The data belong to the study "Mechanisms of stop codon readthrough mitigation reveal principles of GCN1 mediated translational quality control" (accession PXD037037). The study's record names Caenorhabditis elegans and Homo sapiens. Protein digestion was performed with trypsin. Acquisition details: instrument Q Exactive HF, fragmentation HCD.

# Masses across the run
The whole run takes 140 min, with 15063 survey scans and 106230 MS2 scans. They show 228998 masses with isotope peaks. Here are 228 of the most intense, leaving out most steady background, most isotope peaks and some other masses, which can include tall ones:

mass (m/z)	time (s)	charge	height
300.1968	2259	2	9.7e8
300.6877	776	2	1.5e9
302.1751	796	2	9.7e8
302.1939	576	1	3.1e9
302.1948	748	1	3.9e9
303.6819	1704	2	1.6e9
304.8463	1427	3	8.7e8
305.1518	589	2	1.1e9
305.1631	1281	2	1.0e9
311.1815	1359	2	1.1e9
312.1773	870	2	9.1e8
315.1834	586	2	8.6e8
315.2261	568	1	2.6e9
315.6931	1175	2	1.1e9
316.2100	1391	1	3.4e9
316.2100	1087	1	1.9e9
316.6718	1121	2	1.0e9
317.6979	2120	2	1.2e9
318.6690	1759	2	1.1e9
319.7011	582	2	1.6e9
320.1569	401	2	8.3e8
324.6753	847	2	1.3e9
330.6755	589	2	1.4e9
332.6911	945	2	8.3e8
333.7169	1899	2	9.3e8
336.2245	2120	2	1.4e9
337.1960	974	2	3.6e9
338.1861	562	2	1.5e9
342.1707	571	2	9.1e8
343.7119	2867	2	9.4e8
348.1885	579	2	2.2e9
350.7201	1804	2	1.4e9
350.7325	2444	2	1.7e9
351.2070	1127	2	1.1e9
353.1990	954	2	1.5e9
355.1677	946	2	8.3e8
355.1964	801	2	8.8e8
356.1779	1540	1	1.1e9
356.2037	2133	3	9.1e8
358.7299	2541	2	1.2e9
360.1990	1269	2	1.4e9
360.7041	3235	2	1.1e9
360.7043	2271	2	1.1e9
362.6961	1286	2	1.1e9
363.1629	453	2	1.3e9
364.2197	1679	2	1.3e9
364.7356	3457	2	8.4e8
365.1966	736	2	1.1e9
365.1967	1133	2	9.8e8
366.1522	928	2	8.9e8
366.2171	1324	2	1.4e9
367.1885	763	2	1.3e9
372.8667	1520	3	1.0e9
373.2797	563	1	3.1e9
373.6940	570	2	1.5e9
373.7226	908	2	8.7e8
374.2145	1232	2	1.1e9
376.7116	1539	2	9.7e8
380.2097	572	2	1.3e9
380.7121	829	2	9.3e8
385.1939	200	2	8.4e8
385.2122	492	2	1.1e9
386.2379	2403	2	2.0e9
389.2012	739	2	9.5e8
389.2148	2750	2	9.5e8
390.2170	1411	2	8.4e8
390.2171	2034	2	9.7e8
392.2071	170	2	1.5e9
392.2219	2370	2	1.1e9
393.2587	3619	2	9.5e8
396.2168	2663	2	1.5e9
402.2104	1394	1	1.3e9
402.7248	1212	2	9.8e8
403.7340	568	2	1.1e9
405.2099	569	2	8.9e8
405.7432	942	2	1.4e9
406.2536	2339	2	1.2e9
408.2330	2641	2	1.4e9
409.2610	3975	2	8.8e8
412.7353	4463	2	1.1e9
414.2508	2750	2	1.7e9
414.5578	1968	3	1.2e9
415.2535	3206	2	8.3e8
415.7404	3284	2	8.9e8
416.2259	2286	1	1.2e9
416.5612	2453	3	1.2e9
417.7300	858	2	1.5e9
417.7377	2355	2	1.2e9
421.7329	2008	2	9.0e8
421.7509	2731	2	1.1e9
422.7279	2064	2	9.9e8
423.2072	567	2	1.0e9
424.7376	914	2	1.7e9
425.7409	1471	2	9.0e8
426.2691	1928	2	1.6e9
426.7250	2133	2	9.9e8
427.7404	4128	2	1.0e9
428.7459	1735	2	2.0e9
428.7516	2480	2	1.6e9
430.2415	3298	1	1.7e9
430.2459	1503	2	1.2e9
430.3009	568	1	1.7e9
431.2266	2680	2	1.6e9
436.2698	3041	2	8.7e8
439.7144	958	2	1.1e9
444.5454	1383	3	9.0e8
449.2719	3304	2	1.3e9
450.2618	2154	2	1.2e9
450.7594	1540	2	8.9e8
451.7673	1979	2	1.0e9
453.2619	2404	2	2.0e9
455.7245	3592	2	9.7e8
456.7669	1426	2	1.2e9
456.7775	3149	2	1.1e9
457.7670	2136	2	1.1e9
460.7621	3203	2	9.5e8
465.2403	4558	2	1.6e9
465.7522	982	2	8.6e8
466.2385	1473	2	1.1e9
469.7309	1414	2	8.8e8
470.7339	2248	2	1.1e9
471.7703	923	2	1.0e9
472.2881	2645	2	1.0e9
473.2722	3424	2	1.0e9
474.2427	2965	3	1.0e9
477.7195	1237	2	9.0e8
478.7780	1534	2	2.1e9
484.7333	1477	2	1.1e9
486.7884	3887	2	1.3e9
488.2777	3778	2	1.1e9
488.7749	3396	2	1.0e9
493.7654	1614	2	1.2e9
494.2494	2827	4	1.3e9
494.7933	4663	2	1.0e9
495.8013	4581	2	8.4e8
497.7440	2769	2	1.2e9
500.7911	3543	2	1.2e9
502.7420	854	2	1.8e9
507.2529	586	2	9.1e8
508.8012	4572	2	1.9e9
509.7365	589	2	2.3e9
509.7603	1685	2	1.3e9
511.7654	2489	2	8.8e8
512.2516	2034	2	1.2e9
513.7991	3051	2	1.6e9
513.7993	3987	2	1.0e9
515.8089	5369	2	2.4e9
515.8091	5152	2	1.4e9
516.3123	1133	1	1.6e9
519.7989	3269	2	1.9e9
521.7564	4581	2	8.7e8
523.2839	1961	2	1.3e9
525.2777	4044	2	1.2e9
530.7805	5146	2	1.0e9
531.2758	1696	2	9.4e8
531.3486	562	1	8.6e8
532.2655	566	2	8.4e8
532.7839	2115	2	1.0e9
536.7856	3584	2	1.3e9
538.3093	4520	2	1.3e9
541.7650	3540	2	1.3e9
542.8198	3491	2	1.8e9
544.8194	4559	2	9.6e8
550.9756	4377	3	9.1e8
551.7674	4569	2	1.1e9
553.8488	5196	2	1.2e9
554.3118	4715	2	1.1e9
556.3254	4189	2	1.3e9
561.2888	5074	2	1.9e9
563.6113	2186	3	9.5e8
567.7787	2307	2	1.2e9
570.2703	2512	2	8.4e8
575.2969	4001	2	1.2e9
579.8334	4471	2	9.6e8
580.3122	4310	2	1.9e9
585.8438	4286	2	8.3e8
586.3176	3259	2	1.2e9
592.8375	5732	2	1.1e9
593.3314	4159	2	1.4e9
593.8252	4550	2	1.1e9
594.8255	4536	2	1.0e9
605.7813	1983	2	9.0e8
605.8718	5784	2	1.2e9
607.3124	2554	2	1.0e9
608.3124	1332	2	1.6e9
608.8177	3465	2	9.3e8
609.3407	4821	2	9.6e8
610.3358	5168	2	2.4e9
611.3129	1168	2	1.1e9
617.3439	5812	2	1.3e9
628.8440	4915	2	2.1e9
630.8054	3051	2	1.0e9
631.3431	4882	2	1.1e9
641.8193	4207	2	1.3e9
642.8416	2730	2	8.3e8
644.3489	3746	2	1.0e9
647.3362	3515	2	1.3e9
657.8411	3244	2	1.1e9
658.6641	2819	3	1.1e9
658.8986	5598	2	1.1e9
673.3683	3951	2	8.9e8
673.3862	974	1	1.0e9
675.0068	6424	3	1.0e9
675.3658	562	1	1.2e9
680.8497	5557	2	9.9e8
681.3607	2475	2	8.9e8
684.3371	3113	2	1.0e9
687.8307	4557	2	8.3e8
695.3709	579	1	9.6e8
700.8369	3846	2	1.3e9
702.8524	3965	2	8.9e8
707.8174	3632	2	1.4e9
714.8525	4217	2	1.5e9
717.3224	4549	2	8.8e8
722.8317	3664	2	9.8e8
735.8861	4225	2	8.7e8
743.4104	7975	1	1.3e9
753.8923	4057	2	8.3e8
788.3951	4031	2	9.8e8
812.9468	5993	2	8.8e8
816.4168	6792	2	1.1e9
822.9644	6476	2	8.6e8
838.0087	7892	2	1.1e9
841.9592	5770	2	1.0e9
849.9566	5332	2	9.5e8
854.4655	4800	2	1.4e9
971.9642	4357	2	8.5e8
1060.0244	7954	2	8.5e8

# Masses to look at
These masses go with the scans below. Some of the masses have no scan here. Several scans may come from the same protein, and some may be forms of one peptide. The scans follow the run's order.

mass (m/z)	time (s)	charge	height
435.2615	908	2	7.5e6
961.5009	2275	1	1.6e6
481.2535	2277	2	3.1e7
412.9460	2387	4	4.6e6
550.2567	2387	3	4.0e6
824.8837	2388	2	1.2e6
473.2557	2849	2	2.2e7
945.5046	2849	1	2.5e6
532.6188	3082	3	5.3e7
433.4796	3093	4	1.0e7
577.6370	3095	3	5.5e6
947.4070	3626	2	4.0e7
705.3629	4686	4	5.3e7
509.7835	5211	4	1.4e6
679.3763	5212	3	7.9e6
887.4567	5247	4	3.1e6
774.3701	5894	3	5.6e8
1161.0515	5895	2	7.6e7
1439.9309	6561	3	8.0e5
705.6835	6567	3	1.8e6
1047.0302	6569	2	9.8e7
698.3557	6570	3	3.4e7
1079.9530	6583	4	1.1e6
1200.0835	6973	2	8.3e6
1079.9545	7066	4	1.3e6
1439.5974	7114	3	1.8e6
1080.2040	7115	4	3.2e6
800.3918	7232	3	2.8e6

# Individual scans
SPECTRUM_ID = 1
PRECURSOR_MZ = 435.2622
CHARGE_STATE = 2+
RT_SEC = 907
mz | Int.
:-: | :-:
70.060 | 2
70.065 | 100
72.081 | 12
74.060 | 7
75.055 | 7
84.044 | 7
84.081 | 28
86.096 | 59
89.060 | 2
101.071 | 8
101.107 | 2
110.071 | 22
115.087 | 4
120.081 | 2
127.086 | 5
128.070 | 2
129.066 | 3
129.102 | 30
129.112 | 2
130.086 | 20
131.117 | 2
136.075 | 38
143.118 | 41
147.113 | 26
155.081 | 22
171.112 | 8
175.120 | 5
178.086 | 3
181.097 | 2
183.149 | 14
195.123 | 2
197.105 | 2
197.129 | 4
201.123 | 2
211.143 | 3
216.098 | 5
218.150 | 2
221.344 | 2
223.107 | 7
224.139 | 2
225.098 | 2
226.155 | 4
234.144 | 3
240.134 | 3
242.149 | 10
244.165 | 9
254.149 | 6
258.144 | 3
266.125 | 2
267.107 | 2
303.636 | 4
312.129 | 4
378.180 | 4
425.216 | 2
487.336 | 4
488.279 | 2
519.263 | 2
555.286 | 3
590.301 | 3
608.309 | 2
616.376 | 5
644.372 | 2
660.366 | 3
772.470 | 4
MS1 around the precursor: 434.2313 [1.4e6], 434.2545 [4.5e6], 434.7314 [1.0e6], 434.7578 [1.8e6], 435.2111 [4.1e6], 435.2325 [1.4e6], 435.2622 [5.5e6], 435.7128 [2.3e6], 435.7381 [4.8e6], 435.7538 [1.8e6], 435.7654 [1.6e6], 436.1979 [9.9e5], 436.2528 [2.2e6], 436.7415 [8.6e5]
Suggested sequence: PGVEAIRK (confidence 95%)
Protein: NADH-ubiquinone oxidoreductase 75 kDa subunit, mitochondrial (NDUFS1, P28331, Homo sapiens)
What each peak is:
| m/z | ion |
|---|---|
| 70.07 | immonium P |
| 72.08 | immonium V |
| 84.04 | immonium E-H2O |
| 84.08 | immonium K-NH3 |
| 86.10 | immonium L/I |
| 101.11 | immonium K |
| 127.09 | a2 |
| 129.10 | y1-H2O |
| 129.11 | immonium R |
| 130.09 | y1-NH3 |
| 147.11 | y1 |
| 155.08 | b2 |
| 226.16 | a3 |
| 254.15 | b3 |
| 487.34 | y4 |
| 616.38 | y5 |
| 772.47 | y7 |

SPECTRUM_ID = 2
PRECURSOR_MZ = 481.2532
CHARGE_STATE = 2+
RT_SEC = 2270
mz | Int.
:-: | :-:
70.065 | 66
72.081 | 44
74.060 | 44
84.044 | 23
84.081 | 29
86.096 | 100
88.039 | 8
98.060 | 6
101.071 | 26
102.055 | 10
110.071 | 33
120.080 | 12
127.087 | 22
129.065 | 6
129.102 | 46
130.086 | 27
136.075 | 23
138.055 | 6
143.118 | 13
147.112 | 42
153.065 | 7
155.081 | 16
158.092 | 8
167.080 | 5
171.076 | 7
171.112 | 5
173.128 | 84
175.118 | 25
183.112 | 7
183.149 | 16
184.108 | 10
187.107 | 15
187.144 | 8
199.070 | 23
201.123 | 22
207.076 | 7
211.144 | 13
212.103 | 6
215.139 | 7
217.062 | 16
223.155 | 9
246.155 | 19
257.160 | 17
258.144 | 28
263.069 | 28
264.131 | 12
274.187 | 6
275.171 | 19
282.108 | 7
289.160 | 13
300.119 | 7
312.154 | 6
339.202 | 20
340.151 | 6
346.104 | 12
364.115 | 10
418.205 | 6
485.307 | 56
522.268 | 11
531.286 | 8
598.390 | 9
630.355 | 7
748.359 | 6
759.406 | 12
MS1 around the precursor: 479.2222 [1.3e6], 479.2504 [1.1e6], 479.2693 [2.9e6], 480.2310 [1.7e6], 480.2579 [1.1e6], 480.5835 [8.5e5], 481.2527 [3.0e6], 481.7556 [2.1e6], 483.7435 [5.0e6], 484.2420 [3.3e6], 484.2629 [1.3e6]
Suggested sequence: M(+15.99)DTLPIQK (confidence 99%)
Protein: Metalloendopeptidase OMA1, mitochondrial (OMA1, Q96E52, Homo sapiens)
What each peak is:
| m/z | ion |
|---|---|
| 70.07 | immonium P |
| 74.06 | immonium T |
| 84.04 | immonium Q-NH3 |
| 84.08 | immonium K-NH3 |
| 86.10 | immonium L/I |
| 88.04 | immonium D |
| 101.07 | immonium Q |
| 129.10 | y1-H2O |
| 130.09 | y1-NH3 |
| 147.11 | y1 |
| 199.07 | b2-CH4SO |
| 257.16 | y2-H2O |
| 258.14 | y2-NH3 |
| 263.07 | b2 |
| 275.17 | y2 |
| 300.12 | b3-CH4SO |
| 339.20 | int. PIQ |
| 346.10 | b3-H2O |
| 364.12 | b3 |
| 485.31 | y4 |
| 598.39 | y5 |

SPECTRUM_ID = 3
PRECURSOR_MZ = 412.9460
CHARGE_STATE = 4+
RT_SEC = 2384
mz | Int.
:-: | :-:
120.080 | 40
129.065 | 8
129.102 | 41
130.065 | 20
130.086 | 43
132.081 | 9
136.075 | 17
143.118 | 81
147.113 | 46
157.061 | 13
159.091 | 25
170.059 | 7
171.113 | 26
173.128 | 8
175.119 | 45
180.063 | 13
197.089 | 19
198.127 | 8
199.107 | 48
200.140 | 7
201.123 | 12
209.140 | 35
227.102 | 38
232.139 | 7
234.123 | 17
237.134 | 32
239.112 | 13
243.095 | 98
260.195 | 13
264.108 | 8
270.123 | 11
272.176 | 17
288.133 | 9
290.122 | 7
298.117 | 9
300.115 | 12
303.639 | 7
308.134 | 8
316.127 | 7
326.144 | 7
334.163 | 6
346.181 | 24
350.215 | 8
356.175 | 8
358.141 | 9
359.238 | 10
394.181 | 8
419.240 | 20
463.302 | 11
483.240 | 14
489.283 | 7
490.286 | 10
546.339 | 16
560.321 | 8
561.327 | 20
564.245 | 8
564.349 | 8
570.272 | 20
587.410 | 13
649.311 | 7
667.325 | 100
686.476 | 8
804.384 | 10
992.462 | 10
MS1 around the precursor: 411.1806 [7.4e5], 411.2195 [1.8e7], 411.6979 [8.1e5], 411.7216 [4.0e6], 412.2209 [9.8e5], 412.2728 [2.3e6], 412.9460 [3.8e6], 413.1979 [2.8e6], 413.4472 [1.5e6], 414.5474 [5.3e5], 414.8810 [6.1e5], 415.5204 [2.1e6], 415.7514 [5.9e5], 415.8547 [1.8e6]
Suggested sequence: MPEWLSTHPSHGNR (confidence 99%)
Protein: Metalloendopeptidase OMA1, mitochondrial (OMA1, Q96E52, Homo sapiens)
What each peak is:
| m/z | ion |
|---|---|
| 159.09 | immonium W |
| 175.12 | y1 |
| 308.13 | int. STH-H2O |
| 326.14 | int. STH |
| 334.16 | y6^2 |
| 346.18 | y3 |
| 358.14 | b3 |
| 394.18 | y7-NH3^2 |
| 483.24 | y4 |
| 570.27 | y5 |
| 649.31 | y6-H2O |
| 667.33 | y6 |
| 804.38 | y7 |
| 992.46 | y9 |

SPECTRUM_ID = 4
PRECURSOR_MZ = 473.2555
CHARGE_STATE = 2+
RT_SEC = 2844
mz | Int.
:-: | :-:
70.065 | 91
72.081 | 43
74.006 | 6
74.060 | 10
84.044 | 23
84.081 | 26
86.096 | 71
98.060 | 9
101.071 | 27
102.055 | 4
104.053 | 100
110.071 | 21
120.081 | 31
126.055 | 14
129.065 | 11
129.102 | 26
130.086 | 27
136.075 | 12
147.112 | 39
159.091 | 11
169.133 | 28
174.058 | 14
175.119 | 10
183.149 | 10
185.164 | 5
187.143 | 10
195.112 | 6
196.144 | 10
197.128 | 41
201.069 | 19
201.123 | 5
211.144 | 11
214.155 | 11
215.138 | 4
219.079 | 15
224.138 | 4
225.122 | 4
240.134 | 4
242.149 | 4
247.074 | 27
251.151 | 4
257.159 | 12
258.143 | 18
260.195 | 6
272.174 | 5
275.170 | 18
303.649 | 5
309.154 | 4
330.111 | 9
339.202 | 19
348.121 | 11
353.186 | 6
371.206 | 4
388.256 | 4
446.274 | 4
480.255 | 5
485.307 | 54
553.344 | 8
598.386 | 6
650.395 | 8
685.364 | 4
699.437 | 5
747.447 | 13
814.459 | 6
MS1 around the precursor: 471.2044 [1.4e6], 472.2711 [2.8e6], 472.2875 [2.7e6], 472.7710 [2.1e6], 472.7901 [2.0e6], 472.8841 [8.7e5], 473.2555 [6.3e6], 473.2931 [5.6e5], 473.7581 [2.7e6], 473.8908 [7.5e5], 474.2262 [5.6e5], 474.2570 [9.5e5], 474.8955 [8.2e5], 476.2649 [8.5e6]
Compared with scan 2, the neutral mass is about 16.00 Da lighter. Shared peaks include that scan's y1, y2, y4 and y5. Shifted by that mass: scan 2's b2 to 247.07, b3 to 348.12.
Suggested sequence: MDTLPIQK (confidence 99%)
Protein: Metalloendopeptidase OMA1, mitochondrial (OMA1, Q96E52, Homo sapiens)
What each peak is:
| m/z | ion |
|---|---|
| 70.07 | immonium P |
| 74.06 | immonium T |
| 84.04 | immonium Q-NH3 |
| 84.08 | immonium K-NH3 |
| 86.10 | immonium L/I |
| 101.07 | immonium Q |
| 104.05 | immonium M |
| 129.10 | y1-H2O |
| 130.09 | y1-NH3 |
| 147.11 | y1 |
| 183.15 | int. LP-CO |
| 187.14 | int. TL-CO |
| 197.13 | int. TL-H2O |
| 211.14 | int. LP |
| 214.16 | int. IQ-CO |
| 215.14 | int. TL |
| 219.08 | a2 |
| 242.15 | int. IQ |
| 247.07 | b2 |
| 257.16 | y2-H2O |
| 258.14 | y2-NH3 |
| 275.17 | y2 |
| 330.11 | b3-H2O |
| 339.20 | int. PIQ |
| 348.12 | b3 |
| 388.26 | y3 |
| 485.31 | y4 |
| 598.39 | y5 |
| 699.44 | y6 |
| 814.46 | y7 |

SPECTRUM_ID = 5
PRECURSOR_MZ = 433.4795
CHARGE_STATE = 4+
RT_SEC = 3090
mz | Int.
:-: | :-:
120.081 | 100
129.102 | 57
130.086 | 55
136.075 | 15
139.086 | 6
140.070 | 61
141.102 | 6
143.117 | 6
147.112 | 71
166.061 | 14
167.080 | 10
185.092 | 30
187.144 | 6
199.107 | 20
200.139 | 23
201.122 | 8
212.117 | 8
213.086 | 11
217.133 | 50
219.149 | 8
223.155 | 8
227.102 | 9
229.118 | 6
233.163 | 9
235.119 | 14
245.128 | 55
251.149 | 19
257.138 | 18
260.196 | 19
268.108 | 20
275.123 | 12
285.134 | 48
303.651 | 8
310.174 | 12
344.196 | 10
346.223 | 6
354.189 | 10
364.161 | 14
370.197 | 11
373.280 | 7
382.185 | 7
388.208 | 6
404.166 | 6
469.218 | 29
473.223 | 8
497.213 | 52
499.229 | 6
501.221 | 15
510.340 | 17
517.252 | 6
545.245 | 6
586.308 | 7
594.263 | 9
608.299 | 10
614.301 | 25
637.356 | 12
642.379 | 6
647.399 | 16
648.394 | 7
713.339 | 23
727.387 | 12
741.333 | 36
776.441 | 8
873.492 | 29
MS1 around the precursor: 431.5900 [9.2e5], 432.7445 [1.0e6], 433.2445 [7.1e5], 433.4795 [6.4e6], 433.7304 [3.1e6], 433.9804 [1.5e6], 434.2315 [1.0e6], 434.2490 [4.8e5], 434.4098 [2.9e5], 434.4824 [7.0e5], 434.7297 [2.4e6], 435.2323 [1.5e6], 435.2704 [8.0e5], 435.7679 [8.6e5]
Suggested sequence: ETFHPFVPEHHLIK (confidence 99%)
Protein: Glycoprotein-N-acetylgalactosamine 3-beta-galactosyltransferase 1 (C1GALT1, Q9NS00, Homo sapiens)
What each peak is:
| m/z | ion |
|---|---|
| 120.08 | immonium F |
| 129.10 | y1-H2O |
| 130.09 | y1-NH3 |
| 147.11 | y1 |
| 187.14 | y3^2 |
| 213.09 | b2-H2O |
| 260.20 | y2 |
| 344.20 | int. PFV |
| 364.16 | int. PEH |
| 373.28 | y3 |
| 382.19 | int. FHP |
| 388.21 | int. HHL |
| 404.17 | int. EHH |
| 497.21 | b4-H2O |
| 501.22 | int. PEHH |
| 510.34 | y4 |
| 517.25 | int. EHHL |
| 594.26 | b5-H2O |
| 614.30 | int. PEHHL |
| 647.40 | y5 |
| 727.39 | int. PEHHLI |
| 741.33 | b6-H2O |
| 776.44 | y6 |
| 873.49 | y7 |

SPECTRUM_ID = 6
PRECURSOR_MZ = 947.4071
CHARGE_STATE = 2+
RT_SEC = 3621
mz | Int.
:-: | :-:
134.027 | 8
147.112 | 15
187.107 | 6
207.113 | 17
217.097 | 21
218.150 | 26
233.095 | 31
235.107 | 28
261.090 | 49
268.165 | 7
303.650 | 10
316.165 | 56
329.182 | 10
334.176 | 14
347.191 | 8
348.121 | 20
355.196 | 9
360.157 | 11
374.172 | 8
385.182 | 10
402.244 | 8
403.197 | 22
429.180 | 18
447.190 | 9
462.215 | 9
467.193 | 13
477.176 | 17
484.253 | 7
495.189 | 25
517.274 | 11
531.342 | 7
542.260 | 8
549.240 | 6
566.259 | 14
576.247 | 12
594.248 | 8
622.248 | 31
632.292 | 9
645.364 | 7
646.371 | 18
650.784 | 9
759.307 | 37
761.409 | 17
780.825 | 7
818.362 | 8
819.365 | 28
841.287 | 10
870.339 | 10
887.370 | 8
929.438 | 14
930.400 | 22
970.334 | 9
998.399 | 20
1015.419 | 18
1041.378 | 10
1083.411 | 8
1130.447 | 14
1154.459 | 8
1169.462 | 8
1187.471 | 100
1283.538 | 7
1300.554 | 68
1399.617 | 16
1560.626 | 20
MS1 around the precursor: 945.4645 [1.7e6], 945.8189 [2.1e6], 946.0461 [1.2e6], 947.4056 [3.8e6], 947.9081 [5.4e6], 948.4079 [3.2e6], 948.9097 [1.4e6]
Suggested sequence: FSVC(+57.02)VLGDQQHC(+57.02)DEAK at M+1 (confidence 30%)
Protein: Large ribosomal subunit protein uL1 (RPL10A, P62906, Homo sapiens), if the peptide is right
What each peak is:
| m/z | ion |
|---|---|
| 147.11 | y1 |
| 187.11 | int. SV |
| 207.11 | a2 |
| 217.10 | b2-H2O |
| 218.15 | y2 |
| 235.11 | b2 |
| 316.17 | b3-H2O |
| 329.18 | y3-H2O |
| 334.18 | b3 |
| 347.19 | y3 |
| 462.22 | y4 |
| 622.25 | y5 |
| 650.78 | y11^2 |
| 759.31 | y6 |
| 870.34 | y7-NH3 |
| 887.37 | y7 |
| 998.40 | y8-NH3 |
| 1015.42 | y8 |
| 1130.45 | y9 |
| 1169.46 | y10-H2O |
| 1187.47 | y10 |
| 1283.54 | y11-NH3 |
| 1300.55 | y11 |
| 1399.62 | y12 |

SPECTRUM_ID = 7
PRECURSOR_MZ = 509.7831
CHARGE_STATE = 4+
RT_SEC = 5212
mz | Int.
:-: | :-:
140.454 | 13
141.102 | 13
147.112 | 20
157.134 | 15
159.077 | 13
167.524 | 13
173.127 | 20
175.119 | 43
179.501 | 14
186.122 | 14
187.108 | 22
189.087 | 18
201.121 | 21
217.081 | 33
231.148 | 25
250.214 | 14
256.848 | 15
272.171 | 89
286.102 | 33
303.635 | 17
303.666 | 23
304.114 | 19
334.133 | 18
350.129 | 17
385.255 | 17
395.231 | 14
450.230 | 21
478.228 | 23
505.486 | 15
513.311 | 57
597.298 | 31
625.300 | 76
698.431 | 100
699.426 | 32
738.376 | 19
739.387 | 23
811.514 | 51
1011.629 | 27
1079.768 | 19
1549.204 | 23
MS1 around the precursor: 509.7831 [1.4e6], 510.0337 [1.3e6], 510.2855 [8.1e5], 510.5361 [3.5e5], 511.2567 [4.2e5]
Suggested sequence: KYDAFLASESLIK(+57.02)QIPR (confidence 90%)
Protein: Large ribosomal subunit protein uL1 (RPL10A, P62906, Homo sapiens)
What each peak is:
| m/z | ion |
|---|---|
| 159.08 | int. AS |
| 173.13 | int. SL-CO |
| 175.12 | y1 |
| 189.09 | int. SE-CO |
| 201.12 | int. SL |
| 217.08 | int. SE |
| 272.17 | y2 |
| 286.10 | int. SES-H2O |
| 304.11 | int. SES |
| 385.26 | y3 |
| 478.23 | b4 |
| 513.31 | y4 |
| 597.30 | a5 |
| 625.30 | b5 |
| 698.43 | y5 |
| 738.38 | b6 |
| 811.51 | y6 |
| 1011.63 | y8 |

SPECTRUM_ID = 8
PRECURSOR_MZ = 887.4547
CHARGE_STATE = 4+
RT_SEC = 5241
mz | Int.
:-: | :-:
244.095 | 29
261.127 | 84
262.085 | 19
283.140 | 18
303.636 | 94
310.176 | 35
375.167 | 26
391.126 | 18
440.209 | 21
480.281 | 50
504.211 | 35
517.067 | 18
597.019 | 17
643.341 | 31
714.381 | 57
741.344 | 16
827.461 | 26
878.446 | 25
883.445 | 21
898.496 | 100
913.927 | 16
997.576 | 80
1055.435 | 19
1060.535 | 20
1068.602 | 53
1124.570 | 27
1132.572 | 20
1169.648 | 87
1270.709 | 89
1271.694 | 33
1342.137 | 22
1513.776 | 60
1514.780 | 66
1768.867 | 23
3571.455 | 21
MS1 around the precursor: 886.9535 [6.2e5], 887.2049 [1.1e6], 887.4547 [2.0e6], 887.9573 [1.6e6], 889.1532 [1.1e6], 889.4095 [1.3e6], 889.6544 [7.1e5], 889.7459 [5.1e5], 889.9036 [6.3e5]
Suggested sequence: RSVMDATQIAGLN(+0.98)C(+57.02)LRLMNETTAVALAYGIYK at M+2 (confidence 45%); else RSVMDATQIAGLNC(+57.02)LRLMNETTAVALAYGIYK at M+3 (confidence 25%); else RSVMDATQIAGLNC(+57.02)LRLMN(+0.98)ETTAVALAYGIYK at M+2 (confidence 10%); else RSVMDATQ(+0.98)IAGLNC(+57.02)LRLMNETTAVALAYGIYK at M+2 (confidence 5%)
Either deamidation, or the instrument picked a heavier isotope.
Protein: Heat shock 70 kDa protein 4 (HSPA4, P34932, Homo sapiens)
What each peak is (first sequence):
| m/z | ion |
|---|---|
| 310.18 | y2 |
| 480.28 | y4 |
| 643.34 | y5 |
| 714.38 | y6 |
| 827.46 | y7 |
| 898.50 | y8 |
| 997.58 | y9 |
| 1068.60 | y10 |
| 1169.65 | y11 |
| 1270.71 | y12 |
| 1513.78 | y14 |
| 1514.78 | y14+i |

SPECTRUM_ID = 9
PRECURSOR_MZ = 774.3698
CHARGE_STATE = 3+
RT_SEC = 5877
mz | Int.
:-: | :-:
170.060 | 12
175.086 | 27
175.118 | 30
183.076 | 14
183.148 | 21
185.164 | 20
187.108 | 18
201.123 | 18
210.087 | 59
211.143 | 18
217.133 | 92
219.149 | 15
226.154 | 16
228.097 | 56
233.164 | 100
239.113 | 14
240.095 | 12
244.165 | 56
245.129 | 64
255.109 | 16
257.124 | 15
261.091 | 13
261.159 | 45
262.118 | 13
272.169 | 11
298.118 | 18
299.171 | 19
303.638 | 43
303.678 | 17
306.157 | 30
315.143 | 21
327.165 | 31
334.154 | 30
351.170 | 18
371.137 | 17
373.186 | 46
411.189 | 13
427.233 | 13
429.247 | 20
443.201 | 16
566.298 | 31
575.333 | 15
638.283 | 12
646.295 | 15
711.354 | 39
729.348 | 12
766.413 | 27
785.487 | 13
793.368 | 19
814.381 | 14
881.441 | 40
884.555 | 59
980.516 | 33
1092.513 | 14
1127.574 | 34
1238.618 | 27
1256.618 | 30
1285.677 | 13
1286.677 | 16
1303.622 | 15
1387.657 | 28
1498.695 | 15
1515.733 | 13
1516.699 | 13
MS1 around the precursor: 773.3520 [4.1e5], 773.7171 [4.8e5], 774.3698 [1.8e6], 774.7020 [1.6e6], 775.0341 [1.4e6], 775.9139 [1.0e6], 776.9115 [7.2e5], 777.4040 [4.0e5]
Suggested sequence: ASSVFWQQMEFVDSLHGQPK (confidence 99%)
Protein: Metalloendopeptidase OMA1, mitochondrial (OMA1, Q96E52, Homo sapiens)
What each peak is:
| m/z | ion |
|---|---|
| 226.15 | y2-H2O |
| 228.10 | b3-H2O |
| 244.17 | y2 |
| 327.17 | b4-H2O |
| 429.25 | y4 |
| 443.20 | int. WQQ |
| 566.30 | y5 |
| 766.41 | y7 |
| 881.44 | y8 |
| 980.52 | y9 |
| 1127.57 | y10 |
| 1238.62 | y11-H2O |
| 1256.62 | y11 |
| 1387.66 | y12 |
| 1498.70 | y13-NH3 |
| 1515.73 | y13 |

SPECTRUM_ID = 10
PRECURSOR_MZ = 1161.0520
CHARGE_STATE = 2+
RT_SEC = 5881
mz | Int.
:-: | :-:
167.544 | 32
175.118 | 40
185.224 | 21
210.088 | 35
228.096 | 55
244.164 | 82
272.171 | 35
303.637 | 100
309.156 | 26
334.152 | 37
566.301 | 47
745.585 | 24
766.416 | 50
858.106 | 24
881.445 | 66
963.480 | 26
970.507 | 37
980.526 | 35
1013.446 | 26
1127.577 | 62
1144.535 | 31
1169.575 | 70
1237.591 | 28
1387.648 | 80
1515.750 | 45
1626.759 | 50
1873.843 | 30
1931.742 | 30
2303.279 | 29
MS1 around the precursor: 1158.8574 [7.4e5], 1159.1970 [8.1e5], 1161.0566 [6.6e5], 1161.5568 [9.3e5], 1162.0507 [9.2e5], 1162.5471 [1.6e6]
Same neutral mass as scan 9, at another charge and at about the same time. Shared peaks include that scan's y2, y5, y7, y8, y10 and y12.
Suggested sequence: ASSVFWQQMEFVDSLHGQPK (confidence 90%)
Protein: Metalloendopeptidase OMA1, mitochondrial (OMA1, Q96E52, Homo sapiens)
What each peak is:
| m/z | ion |
|---|---|
| 228.10 | b3-H2O |
| 244.16 | y2 |
| 334.15 | int. FW |
| 566.30 | y5 |
| 766.42 | y7 |
| 881.45 | y8 |
| 963.48 | y9-NH3 |
| 1127.58 | y10 |
| 1387.65 | y12 |
| 1626.76 | y14-NH3 |

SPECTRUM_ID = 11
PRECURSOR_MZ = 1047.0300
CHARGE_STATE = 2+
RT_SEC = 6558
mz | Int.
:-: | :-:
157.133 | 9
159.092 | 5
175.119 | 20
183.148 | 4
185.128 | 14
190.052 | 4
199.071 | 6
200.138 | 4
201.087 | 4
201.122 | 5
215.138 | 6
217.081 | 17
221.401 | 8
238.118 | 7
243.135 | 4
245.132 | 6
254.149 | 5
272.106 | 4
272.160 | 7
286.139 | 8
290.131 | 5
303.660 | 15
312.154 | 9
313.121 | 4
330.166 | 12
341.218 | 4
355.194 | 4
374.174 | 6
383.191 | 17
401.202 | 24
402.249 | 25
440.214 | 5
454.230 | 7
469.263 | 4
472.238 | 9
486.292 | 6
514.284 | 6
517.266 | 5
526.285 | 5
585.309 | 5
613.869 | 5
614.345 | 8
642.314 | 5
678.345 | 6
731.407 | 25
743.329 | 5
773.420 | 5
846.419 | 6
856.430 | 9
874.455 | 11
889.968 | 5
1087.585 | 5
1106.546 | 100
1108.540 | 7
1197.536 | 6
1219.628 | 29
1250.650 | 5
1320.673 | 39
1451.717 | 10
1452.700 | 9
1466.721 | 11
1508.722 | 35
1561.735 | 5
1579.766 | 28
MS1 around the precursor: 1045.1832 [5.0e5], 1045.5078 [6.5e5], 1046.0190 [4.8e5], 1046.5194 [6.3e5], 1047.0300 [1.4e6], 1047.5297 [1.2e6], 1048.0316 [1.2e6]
Suggested sequence: ALSEIAGMTLPYDTLDQVR (confidence 99%)
Protein: NADH-ubiquinone oxidoreductase 75 kDa subunit, mitochondrial (NDUFS1, P28331, Homo sapiens)
What each peak is:
| m/z | ion |
|---|---|
| 157.13 | a2 |
| 175.12 | y1 |
| 185.13 | b2 |
| 199.07 | int. SE-H2O |
| 201.12 | int. LS |
| 215.14 | int. TL |
| 217.08 | int. SE |
| 243.14 | int. EI |
| 254.15 | b3-H2O |
| 272.16 | b3 |
| 312.15 | int. LSE-H2O |
| 330.17 | int. LSE |
| 383.19 | b4-H2O |
| 401.20 | b4 |
| 402.25 | y3 |
| 486.29 | a5 |
| 514.28 | b5 |
| 517.27 | y4 |
| 731.41 | y6 |
| 846.42 | y7 |
| 856.43 | b9-H2O |
| 1106.55 | y9 |
| 1219.63 | y10 |
| 1320.67 | y11 |
| 1451.72 | y12 |
| 1508.72 | y13 |
| 1579.77 | y14 |

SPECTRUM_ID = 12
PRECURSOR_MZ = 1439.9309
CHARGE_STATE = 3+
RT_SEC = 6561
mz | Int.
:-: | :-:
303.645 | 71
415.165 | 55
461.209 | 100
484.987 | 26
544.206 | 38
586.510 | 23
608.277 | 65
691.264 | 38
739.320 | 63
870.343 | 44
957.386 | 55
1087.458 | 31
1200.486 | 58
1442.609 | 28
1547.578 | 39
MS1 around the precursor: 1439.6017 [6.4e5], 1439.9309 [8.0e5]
Suggested sequence: EGVM(+15.99)EFLLANHPLDC(+57.02)PIC(+57.02)DQGGEC(+57.02)DLQ(+0.98)DQSMMFGNDR at M+2 (confidence 35%); else EGVM(+15.99)EFLLAN(+0.98)HPLDC(+57.02)PIC(+57.02)DQGGEC(+57.02)DLQDQSMMFGNDR at M+2 (confidence 10%); else EGVM(+15.99)EFLLANHPLDC(+57.02)PIC(+57.02)DQGGEC(+57.02)DLQDQSMMFGNDR at M+3 (confidence 5%)
Either deamidation, or the instrument picked a heavier isotope.
Protein: NADH-ubiquinone oxidoreductase 75 kDa subunit, mitochondrial (NDUFS1, P28331, Homo sapiens), if the peptide is right
What each peak is (first sequence):
| m/z | ion |
|---|---|
| 415.17 | b4-H2O |
| 461.21 | y4 |
| 544.21 | b5-H2O |
| 608.28 | y5 |
| 691.26 | b6-H2O |
| 739.32 | y6 |
| 870.34 | y7 |
| 957.39 | y8 |
| 1200.49 | y10 |
| 1442.61 | y12 |

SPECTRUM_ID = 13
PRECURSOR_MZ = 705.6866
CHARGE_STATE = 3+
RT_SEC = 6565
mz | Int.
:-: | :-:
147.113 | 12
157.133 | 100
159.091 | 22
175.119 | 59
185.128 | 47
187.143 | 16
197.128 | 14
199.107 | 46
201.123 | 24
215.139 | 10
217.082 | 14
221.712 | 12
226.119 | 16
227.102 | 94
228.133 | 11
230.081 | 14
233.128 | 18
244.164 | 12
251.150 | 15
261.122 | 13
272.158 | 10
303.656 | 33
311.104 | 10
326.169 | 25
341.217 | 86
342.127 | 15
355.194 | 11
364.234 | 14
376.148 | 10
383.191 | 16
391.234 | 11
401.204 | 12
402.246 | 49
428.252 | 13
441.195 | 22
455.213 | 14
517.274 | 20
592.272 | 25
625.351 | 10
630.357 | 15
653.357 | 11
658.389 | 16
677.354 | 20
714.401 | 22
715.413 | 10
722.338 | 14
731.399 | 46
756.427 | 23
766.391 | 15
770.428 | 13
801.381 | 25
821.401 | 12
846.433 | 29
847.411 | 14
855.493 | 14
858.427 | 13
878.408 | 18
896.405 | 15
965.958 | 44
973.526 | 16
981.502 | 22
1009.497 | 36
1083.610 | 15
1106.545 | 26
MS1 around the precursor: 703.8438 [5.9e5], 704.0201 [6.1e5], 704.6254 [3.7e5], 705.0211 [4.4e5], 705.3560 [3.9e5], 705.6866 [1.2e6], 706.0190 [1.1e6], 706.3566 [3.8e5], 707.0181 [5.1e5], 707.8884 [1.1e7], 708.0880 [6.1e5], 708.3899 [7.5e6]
Suggested sequence: no peptide assigned

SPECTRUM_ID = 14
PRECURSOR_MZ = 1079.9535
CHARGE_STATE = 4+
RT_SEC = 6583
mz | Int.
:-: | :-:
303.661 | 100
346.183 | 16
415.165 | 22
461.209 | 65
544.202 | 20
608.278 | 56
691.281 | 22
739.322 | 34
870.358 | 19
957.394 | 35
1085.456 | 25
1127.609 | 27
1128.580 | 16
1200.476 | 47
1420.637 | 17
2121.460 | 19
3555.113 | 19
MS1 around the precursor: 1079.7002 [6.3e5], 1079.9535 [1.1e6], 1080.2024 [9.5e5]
Suggested sequence: EGVM(+15.99)EFLLANHPLDC(+57.02)PIC(+57.02)DQGGEC(+57.02)DLQDQSMMFGNDR at M+2 (confidence 55%)
Protein: NADH-ubiquinone oxidoreductase 75 kDa subunit, mitochondrial (NDUFS1, P28331, Homo sapiens), if the peptide is right
What each peak is:
| m/z | ion |
|---|---|
| 415.17 | b4-H2O |
| 461.21 | y4 |
| 544.20 | b5-H2O |
| 608.28 | y5 |
| 691.28 | b6-H2O |
| 739.32 | y6 |
| 870.36 | y7 |
| 957.39 | y8 |
| 1085.46 | y9 |
| 1200.48 | y10 |

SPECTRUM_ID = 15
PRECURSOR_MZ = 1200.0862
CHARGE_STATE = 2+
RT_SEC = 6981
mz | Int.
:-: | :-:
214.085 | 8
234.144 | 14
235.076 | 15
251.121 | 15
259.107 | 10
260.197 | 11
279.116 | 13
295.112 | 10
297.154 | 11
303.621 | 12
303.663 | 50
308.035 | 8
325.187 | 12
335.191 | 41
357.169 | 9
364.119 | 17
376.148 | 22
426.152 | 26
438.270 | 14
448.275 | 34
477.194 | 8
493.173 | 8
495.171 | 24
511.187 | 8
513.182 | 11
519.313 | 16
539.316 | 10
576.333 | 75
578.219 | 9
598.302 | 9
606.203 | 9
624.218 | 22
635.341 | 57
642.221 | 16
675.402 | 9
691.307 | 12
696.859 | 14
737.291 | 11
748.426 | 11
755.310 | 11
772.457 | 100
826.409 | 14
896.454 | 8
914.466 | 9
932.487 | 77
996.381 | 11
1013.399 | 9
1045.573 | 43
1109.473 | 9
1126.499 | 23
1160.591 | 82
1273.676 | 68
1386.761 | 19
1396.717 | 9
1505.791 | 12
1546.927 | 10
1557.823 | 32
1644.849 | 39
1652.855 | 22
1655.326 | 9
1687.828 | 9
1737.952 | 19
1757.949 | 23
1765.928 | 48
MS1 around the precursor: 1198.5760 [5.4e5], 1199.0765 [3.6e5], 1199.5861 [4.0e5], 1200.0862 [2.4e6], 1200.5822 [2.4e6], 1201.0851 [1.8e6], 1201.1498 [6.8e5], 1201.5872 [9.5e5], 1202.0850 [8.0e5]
Suggested sequence: MFM(+15.99)SELSGNIIDIC(+57.02)PVGALTSK (confidence 80%); else M(+15.99)FMSELSGNIIDIC(+57.02)PVGALTSK (confidence 20%)
These differ only in where the modification sits.
Protein: NADH-ubiquinone oxidoreductase 75 kDa subunit, mitochondrial (NDUFS1, P28331, Homo sapiens)
What each peak is (first sequence):
| m/z | ion |
|---|---|
| 234.14 | y2 |
| 235.08 | int. M(+15.99)S |
| 251.12 | a2 |
| 279.12 | b2 |
| 295.11 | int. FM(+15.99) |
| 325.19 | int. PVGA |
| 335.19 | y3 |
| 364.12 | int. M(+15.99)SE |
| 426.15 | b3 |
| 438.27 | int. PVGAL |
| 448.28 | y4 |
| 495.17 | b4-H2O |
| 511.19 | int. FM(+15.99)SE |
| 513.18 | b4 |
| 519.31 | y5 |
| 539.32 | int. PVGALT |
| 576.33 | y6 |
| 624.22 | b5-H2O |
| 642.22 | b5 |
| 675.40 | y7 |
| 691.31 | b6-CH4SO |
| 737.29 | b6-H2O |
| 755.31 | b6 |
| 772.46 | y8 |
| 914.47 | y9-H2O |
| 932.49 | y9 |
| 996.38 | b9-NH3 |
| 1013.40 | b9 |
| 1045.57 | y10 |
| 1109.47 | b10-NH3 |
| 1126.50 | b10 |
| 1160.59 | y11 |
| 1273.68 | y12 |
| 1386.76 | y13 |
| 1557.82 | y15 |
| 1644.85 | y16 |
| 1757.95 | y17 |

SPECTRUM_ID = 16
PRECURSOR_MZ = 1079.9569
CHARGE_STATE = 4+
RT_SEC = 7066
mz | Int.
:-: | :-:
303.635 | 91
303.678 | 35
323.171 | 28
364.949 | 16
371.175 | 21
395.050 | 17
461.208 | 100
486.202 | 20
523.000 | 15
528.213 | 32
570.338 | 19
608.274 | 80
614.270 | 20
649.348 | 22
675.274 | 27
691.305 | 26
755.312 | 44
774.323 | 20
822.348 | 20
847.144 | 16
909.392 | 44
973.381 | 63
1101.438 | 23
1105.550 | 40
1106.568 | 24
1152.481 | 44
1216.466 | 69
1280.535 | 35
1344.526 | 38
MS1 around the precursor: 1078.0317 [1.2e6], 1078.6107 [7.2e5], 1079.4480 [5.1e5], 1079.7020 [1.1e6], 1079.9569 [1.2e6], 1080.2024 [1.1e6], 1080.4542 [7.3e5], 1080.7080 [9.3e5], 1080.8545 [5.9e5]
Suggested sequence: EGVMEFLLANHPLDC(+57.02)PIC(+57.02)DQGGEC(+57.02)DLQDQSMM(+15.99)FGNDR at M+2 (confidence 55%)
Protein: NADH-ubiquinone oxidoreductase 75 kDa subunit, mitochondrial (NDUFS1, P28331, Homo sapiens), if the peptide is right
What each peak is:
| m/z | ion |
|---|---|
| 371.18 | int. C(+57.02)PI |
| 461.21 | y4 |
| 486.20 | int. PLDC(+57.02) |
| 528.21 | b5-H2O |
| 608.27 | y5 |
| 675.27 | b6-H2O |
| 755.31 | y6 |
| 822.35 | y7-CH4SO |
| 973.38 | y8 |
| 1101.44 | y9 |
| 1216.47 | y10 |
| 1344.53 | y11 |

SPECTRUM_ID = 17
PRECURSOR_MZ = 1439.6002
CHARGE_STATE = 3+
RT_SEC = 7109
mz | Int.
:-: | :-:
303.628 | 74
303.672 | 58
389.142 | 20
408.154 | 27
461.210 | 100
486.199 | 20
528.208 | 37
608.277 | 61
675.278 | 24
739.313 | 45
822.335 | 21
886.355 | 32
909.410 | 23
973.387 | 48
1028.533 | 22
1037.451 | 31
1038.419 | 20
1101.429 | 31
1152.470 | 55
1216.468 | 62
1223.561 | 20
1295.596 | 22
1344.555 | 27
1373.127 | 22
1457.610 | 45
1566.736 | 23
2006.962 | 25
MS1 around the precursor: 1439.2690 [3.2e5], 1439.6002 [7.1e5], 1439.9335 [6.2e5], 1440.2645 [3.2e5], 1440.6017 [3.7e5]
Suggested sequence: EGVMEFLLANHPLDC(+57.02)PIC(+57.02)DQGGEC(+57.02)DLQDQSM(+15.99)MFGNDR at M+2 (confidence 75%); else EGVMEFLLANHPLDC(+57.02)PIC(+57.02)DQGGEC(+57.02)DLQDQSMM(+15.99)FGNDR at M+2 (confidence 5%)
These differ only in where the modification sits.
Protein: NADH-ubiquinone oxidoreductase 75 kDa subunit, mitochondrial (NDUFS1, P28331, Homo sapiens), if the peptide is right
What each peak is (first sequence):
| m/z | ion |
|---|---|
| 408.15 | int. MEF |
| 461.21 | y4 |
| 486.20 | int. PLDC(+57.02) |
| 528.21 | b5-H2O |
| 608.28 | y5 |
| 675.28 | b6-H2O |
| 739.31 | y6 |
| 886.36 | y7 |
| 973.39 | y8 |
| 1037.45 | y9-CH4SO |
| 1101.43 | y9 |
| 1152.47 | y10-CH4SO |
| 1216.47 | y10 |
| 1344.56 | y11 |
| 1457.61 | y12 |
| 1566.74 | b14 |

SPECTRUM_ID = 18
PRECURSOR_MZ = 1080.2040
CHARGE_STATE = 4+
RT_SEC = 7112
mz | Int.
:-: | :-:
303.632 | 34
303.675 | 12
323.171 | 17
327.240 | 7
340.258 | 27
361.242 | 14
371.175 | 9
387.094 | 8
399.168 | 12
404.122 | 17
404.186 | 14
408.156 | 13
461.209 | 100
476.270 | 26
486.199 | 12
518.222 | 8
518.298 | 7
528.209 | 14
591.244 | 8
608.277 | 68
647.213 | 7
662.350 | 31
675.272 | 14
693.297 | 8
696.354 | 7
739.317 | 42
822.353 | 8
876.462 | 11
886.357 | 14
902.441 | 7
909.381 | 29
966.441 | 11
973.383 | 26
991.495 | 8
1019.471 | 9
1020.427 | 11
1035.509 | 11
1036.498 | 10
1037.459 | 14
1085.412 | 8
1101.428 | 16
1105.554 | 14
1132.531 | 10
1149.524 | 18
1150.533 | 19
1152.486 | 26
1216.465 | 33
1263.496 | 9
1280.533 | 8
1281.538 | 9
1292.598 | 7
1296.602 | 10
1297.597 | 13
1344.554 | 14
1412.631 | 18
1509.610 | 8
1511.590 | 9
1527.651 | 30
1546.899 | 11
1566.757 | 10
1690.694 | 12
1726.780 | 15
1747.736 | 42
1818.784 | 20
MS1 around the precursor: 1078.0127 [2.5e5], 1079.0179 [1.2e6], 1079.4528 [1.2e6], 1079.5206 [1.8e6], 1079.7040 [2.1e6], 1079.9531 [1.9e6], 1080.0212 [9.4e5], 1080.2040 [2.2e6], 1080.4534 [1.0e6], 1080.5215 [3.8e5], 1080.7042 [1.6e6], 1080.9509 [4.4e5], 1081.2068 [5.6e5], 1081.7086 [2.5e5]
Suggested sequence: EGVMEFLLANHPLDC(+57.02)PIC(+57.02)DQGGEC(+57.02)DLQDQSM(+15.99)MFGNDR at M+3 (confidence 85%)
Protein: NADH-ubiquinone oxidoreductase 75 kDa subunit, mitochondrial (NDUFS1, P28331, Homo sapiens)
What each peak is:
| m/z | ion |
|---|---|
| 371.18 | int. C(+57.02)PI |
| 399.17 | b4-H2O |
| 404.12 | int. C(+57.02)DQ |
| 404.19 | y3 |
| 408.16 | int. MEF |
| 461.21 | y4 |
| 486.20 | int. PLDC(+57.02) |
| 528.21 | b5-H2O |
| 591.24 | y5-NH3 |
| 608.28 | y5 |
| 675.27 | b6-H2O |
| 693.30 | b6 |
| 739.32 | y6 |
| 822.35 | y7-CH4SO |
| 886.36 | y7 |
| 909.38 | y8-CH4SO |
| 973.38 | y8 |
| 1101.43 | y9 |
| 1216.47 | y10 |
| 1280.53 | y11-CH4SO |
| 1281.54 | y11-CH4SO+i |
| 1566.76 | b14 |
| 1726.78 | b15 |

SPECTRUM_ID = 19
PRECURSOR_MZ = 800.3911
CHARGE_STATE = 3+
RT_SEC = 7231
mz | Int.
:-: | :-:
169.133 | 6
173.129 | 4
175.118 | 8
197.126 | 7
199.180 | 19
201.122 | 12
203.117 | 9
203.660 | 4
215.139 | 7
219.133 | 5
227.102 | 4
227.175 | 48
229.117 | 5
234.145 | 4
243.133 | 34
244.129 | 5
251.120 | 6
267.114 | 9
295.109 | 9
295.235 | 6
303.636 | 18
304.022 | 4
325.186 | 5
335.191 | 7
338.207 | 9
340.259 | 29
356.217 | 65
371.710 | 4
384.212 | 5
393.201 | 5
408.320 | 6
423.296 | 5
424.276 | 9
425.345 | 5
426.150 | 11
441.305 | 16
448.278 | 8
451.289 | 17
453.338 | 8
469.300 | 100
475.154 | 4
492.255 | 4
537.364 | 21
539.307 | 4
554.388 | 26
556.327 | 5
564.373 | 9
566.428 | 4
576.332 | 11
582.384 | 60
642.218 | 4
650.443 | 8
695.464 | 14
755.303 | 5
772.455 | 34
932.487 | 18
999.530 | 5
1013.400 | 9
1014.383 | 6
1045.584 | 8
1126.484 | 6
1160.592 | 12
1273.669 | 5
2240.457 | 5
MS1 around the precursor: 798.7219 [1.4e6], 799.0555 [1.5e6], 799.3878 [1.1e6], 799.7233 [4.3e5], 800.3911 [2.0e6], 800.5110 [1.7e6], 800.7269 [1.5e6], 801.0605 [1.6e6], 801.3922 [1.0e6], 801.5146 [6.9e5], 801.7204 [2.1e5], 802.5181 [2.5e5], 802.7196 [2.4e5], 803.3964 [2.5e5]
Suggested sequence: M(+15.99)FMSELSGNIIDIC(+57.02)PVGALTSK (confidence 85%); else MFM(+15.99)SELSGNIIDIC(+57.02)PVGALTSK (confidence 10%)
These differ only in where the modification sits.
Protein: NADH-ubiquinone oxidoreductase 75 kDa subunit, mitochondrial (NDUFS1, P28331, Homo sapiens)
What each peak is (first sequence):
| m/z | ion |
|---|---|
| 234.15 | y2 |
| 267.11 | a2 |
| 295.11 | b2 |
| 325.19 | int. PVGA |
| 335.19 | y3 |
| 338.21 | y7^2 |
| 426.15 | b3 |
| 448.28 | y4 |
| 576.33 | y6 |
| 642.22 | b5 |
| 755.30 | b6 |
| 772.46 | y8 |
| 932.49 | y9 |
| 1013.40 | b9 |
| 1045.58 | y10 |
| 1126.48 | b10 |
| 1160.59 | y11 |
| 1273.67 | y12 |

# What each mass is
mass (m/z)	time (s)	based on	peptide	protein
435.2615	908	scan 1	PGVEAIRK	NDUFS1
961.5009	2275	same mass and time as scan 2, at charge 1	M(+15.99)DTLPIQK	OMA1
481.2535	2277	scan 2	M(+15.99)DTLPIQK	OMA1
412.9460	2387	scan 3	MPEWLSTHPSHGNR	OMA1
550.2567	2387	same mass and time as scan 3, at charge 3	MPEWLSTHPSHGNR	OMA1
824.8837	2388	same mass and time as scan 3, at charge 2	MPEWLSTHPSHGNR	OMA1
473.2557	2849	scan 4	MDTLPIQK	OMA1
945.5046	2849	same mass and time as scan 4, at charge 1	MDTLPIQK	OMA1
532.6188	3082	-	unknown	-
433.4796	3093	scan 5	ETFHPFVPEHHLIK	C1GALT1
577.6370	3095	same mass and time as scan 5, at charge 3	ETFHPFVPEHHLIK	C1GALT1
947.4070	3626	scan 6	FSVC(+57.02)VLGDQQHC(+57.02)DEAK at M+1 (only a guess)	RPL10A, if the peptide is right
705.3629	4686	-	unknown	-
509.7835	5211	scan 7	KYDAFLASESLIK(+57.02)QIPR	RPL10A
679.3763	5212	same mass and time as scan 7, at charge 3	KYDAFLASESLIK(+57.02)QIPR	RPL10A
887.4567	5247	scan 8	RSVMDATQIAGLN(+0.98)C(+57.02)LRLMNETTAVALAYGIYK at M+2 (uncertain)	HSPA4
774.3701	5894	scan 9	ASSVFWQQMEFVDSLHGQPK	OMA1
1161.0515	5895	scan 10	ASSVFWQQMEFVDSLHGQPK	OMA1
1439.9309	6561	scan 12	EGVM(+15.99)EFLLANHPLDC(+57.02)PIC(+57.02)DQGGEC(+57.02)DLQ(+0.98)DQSMMFGNDR at M+2 (only a guess)	NDUFS1, if the peptide is right
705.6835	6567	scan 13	unknown	-
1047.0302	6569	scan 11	ALSEIAGMTLPYDTLDQVR	NDUFS1
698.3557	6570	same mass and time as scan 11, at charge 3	ALSEIAGMTLPYDTLDQVR	NDUFS1
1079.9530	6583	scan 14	EGVM(+15.99)EFLLANHPLDC(+57.02)PIC(+57.02)DQGGEC(+57.02)DLQDQSMMFGNDR at M+2 (uncertain)	NDUFS1, if the peptide is right
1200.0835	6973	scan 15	MFM(+15.99)SELSGNIIDIC(+57.02)PVGALTSK (site uncertain)	NDUFS1
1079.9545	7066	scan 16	EGVMEFLLANHPLDC(+57.02)PIC(+57.02)DQGGEC(+57.02)DLQDQSMM(+15.99)FGNDR at M+2 (uncertain)	NDUFS1, if the peptide is right
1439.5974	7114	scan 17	EGVMEFLLANHPLDC(+57.02)PIC(+57.02)DQGGEC(+57.02)DLQDQSM(+15.99)MFGNDR at M+2 (uncertain)	NDUFS1, if the peptide is right
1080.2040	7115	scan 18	EGVMEFLLANHPLDC(+57.02)PIC(+57.02)DQGGEC(+57.02)DLQDQSM(+15.99)MFGNDR at M+3	NDUFS1
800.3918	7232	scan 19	M(+15.99)FMSELSGNIIDIC(+57.02)PVGALTSK (site uncertain)	NDUFS1

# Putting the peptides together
- Scans 1, 11, 15, 18 and 19: 4 peptides of NADH-ubiquinone oxidoreductase 75 kDa subunit, mitochondrial (NDUFS1, P28331, Homo sapiens). These scans cover residues 114-150, 213-234, 532-539 and 625-643 of its 727 residues. Scans 12, 14, 16 and 17 may belong here too.
- Scans 2, 3, 4, 9 and 10: 3 peptides of Metalloendopeptidase OMA1, mitochondrial (OMA1, Q96E52, Homo sapiens). These scans cover residues 412-445 and 501-508 of its 524 residues.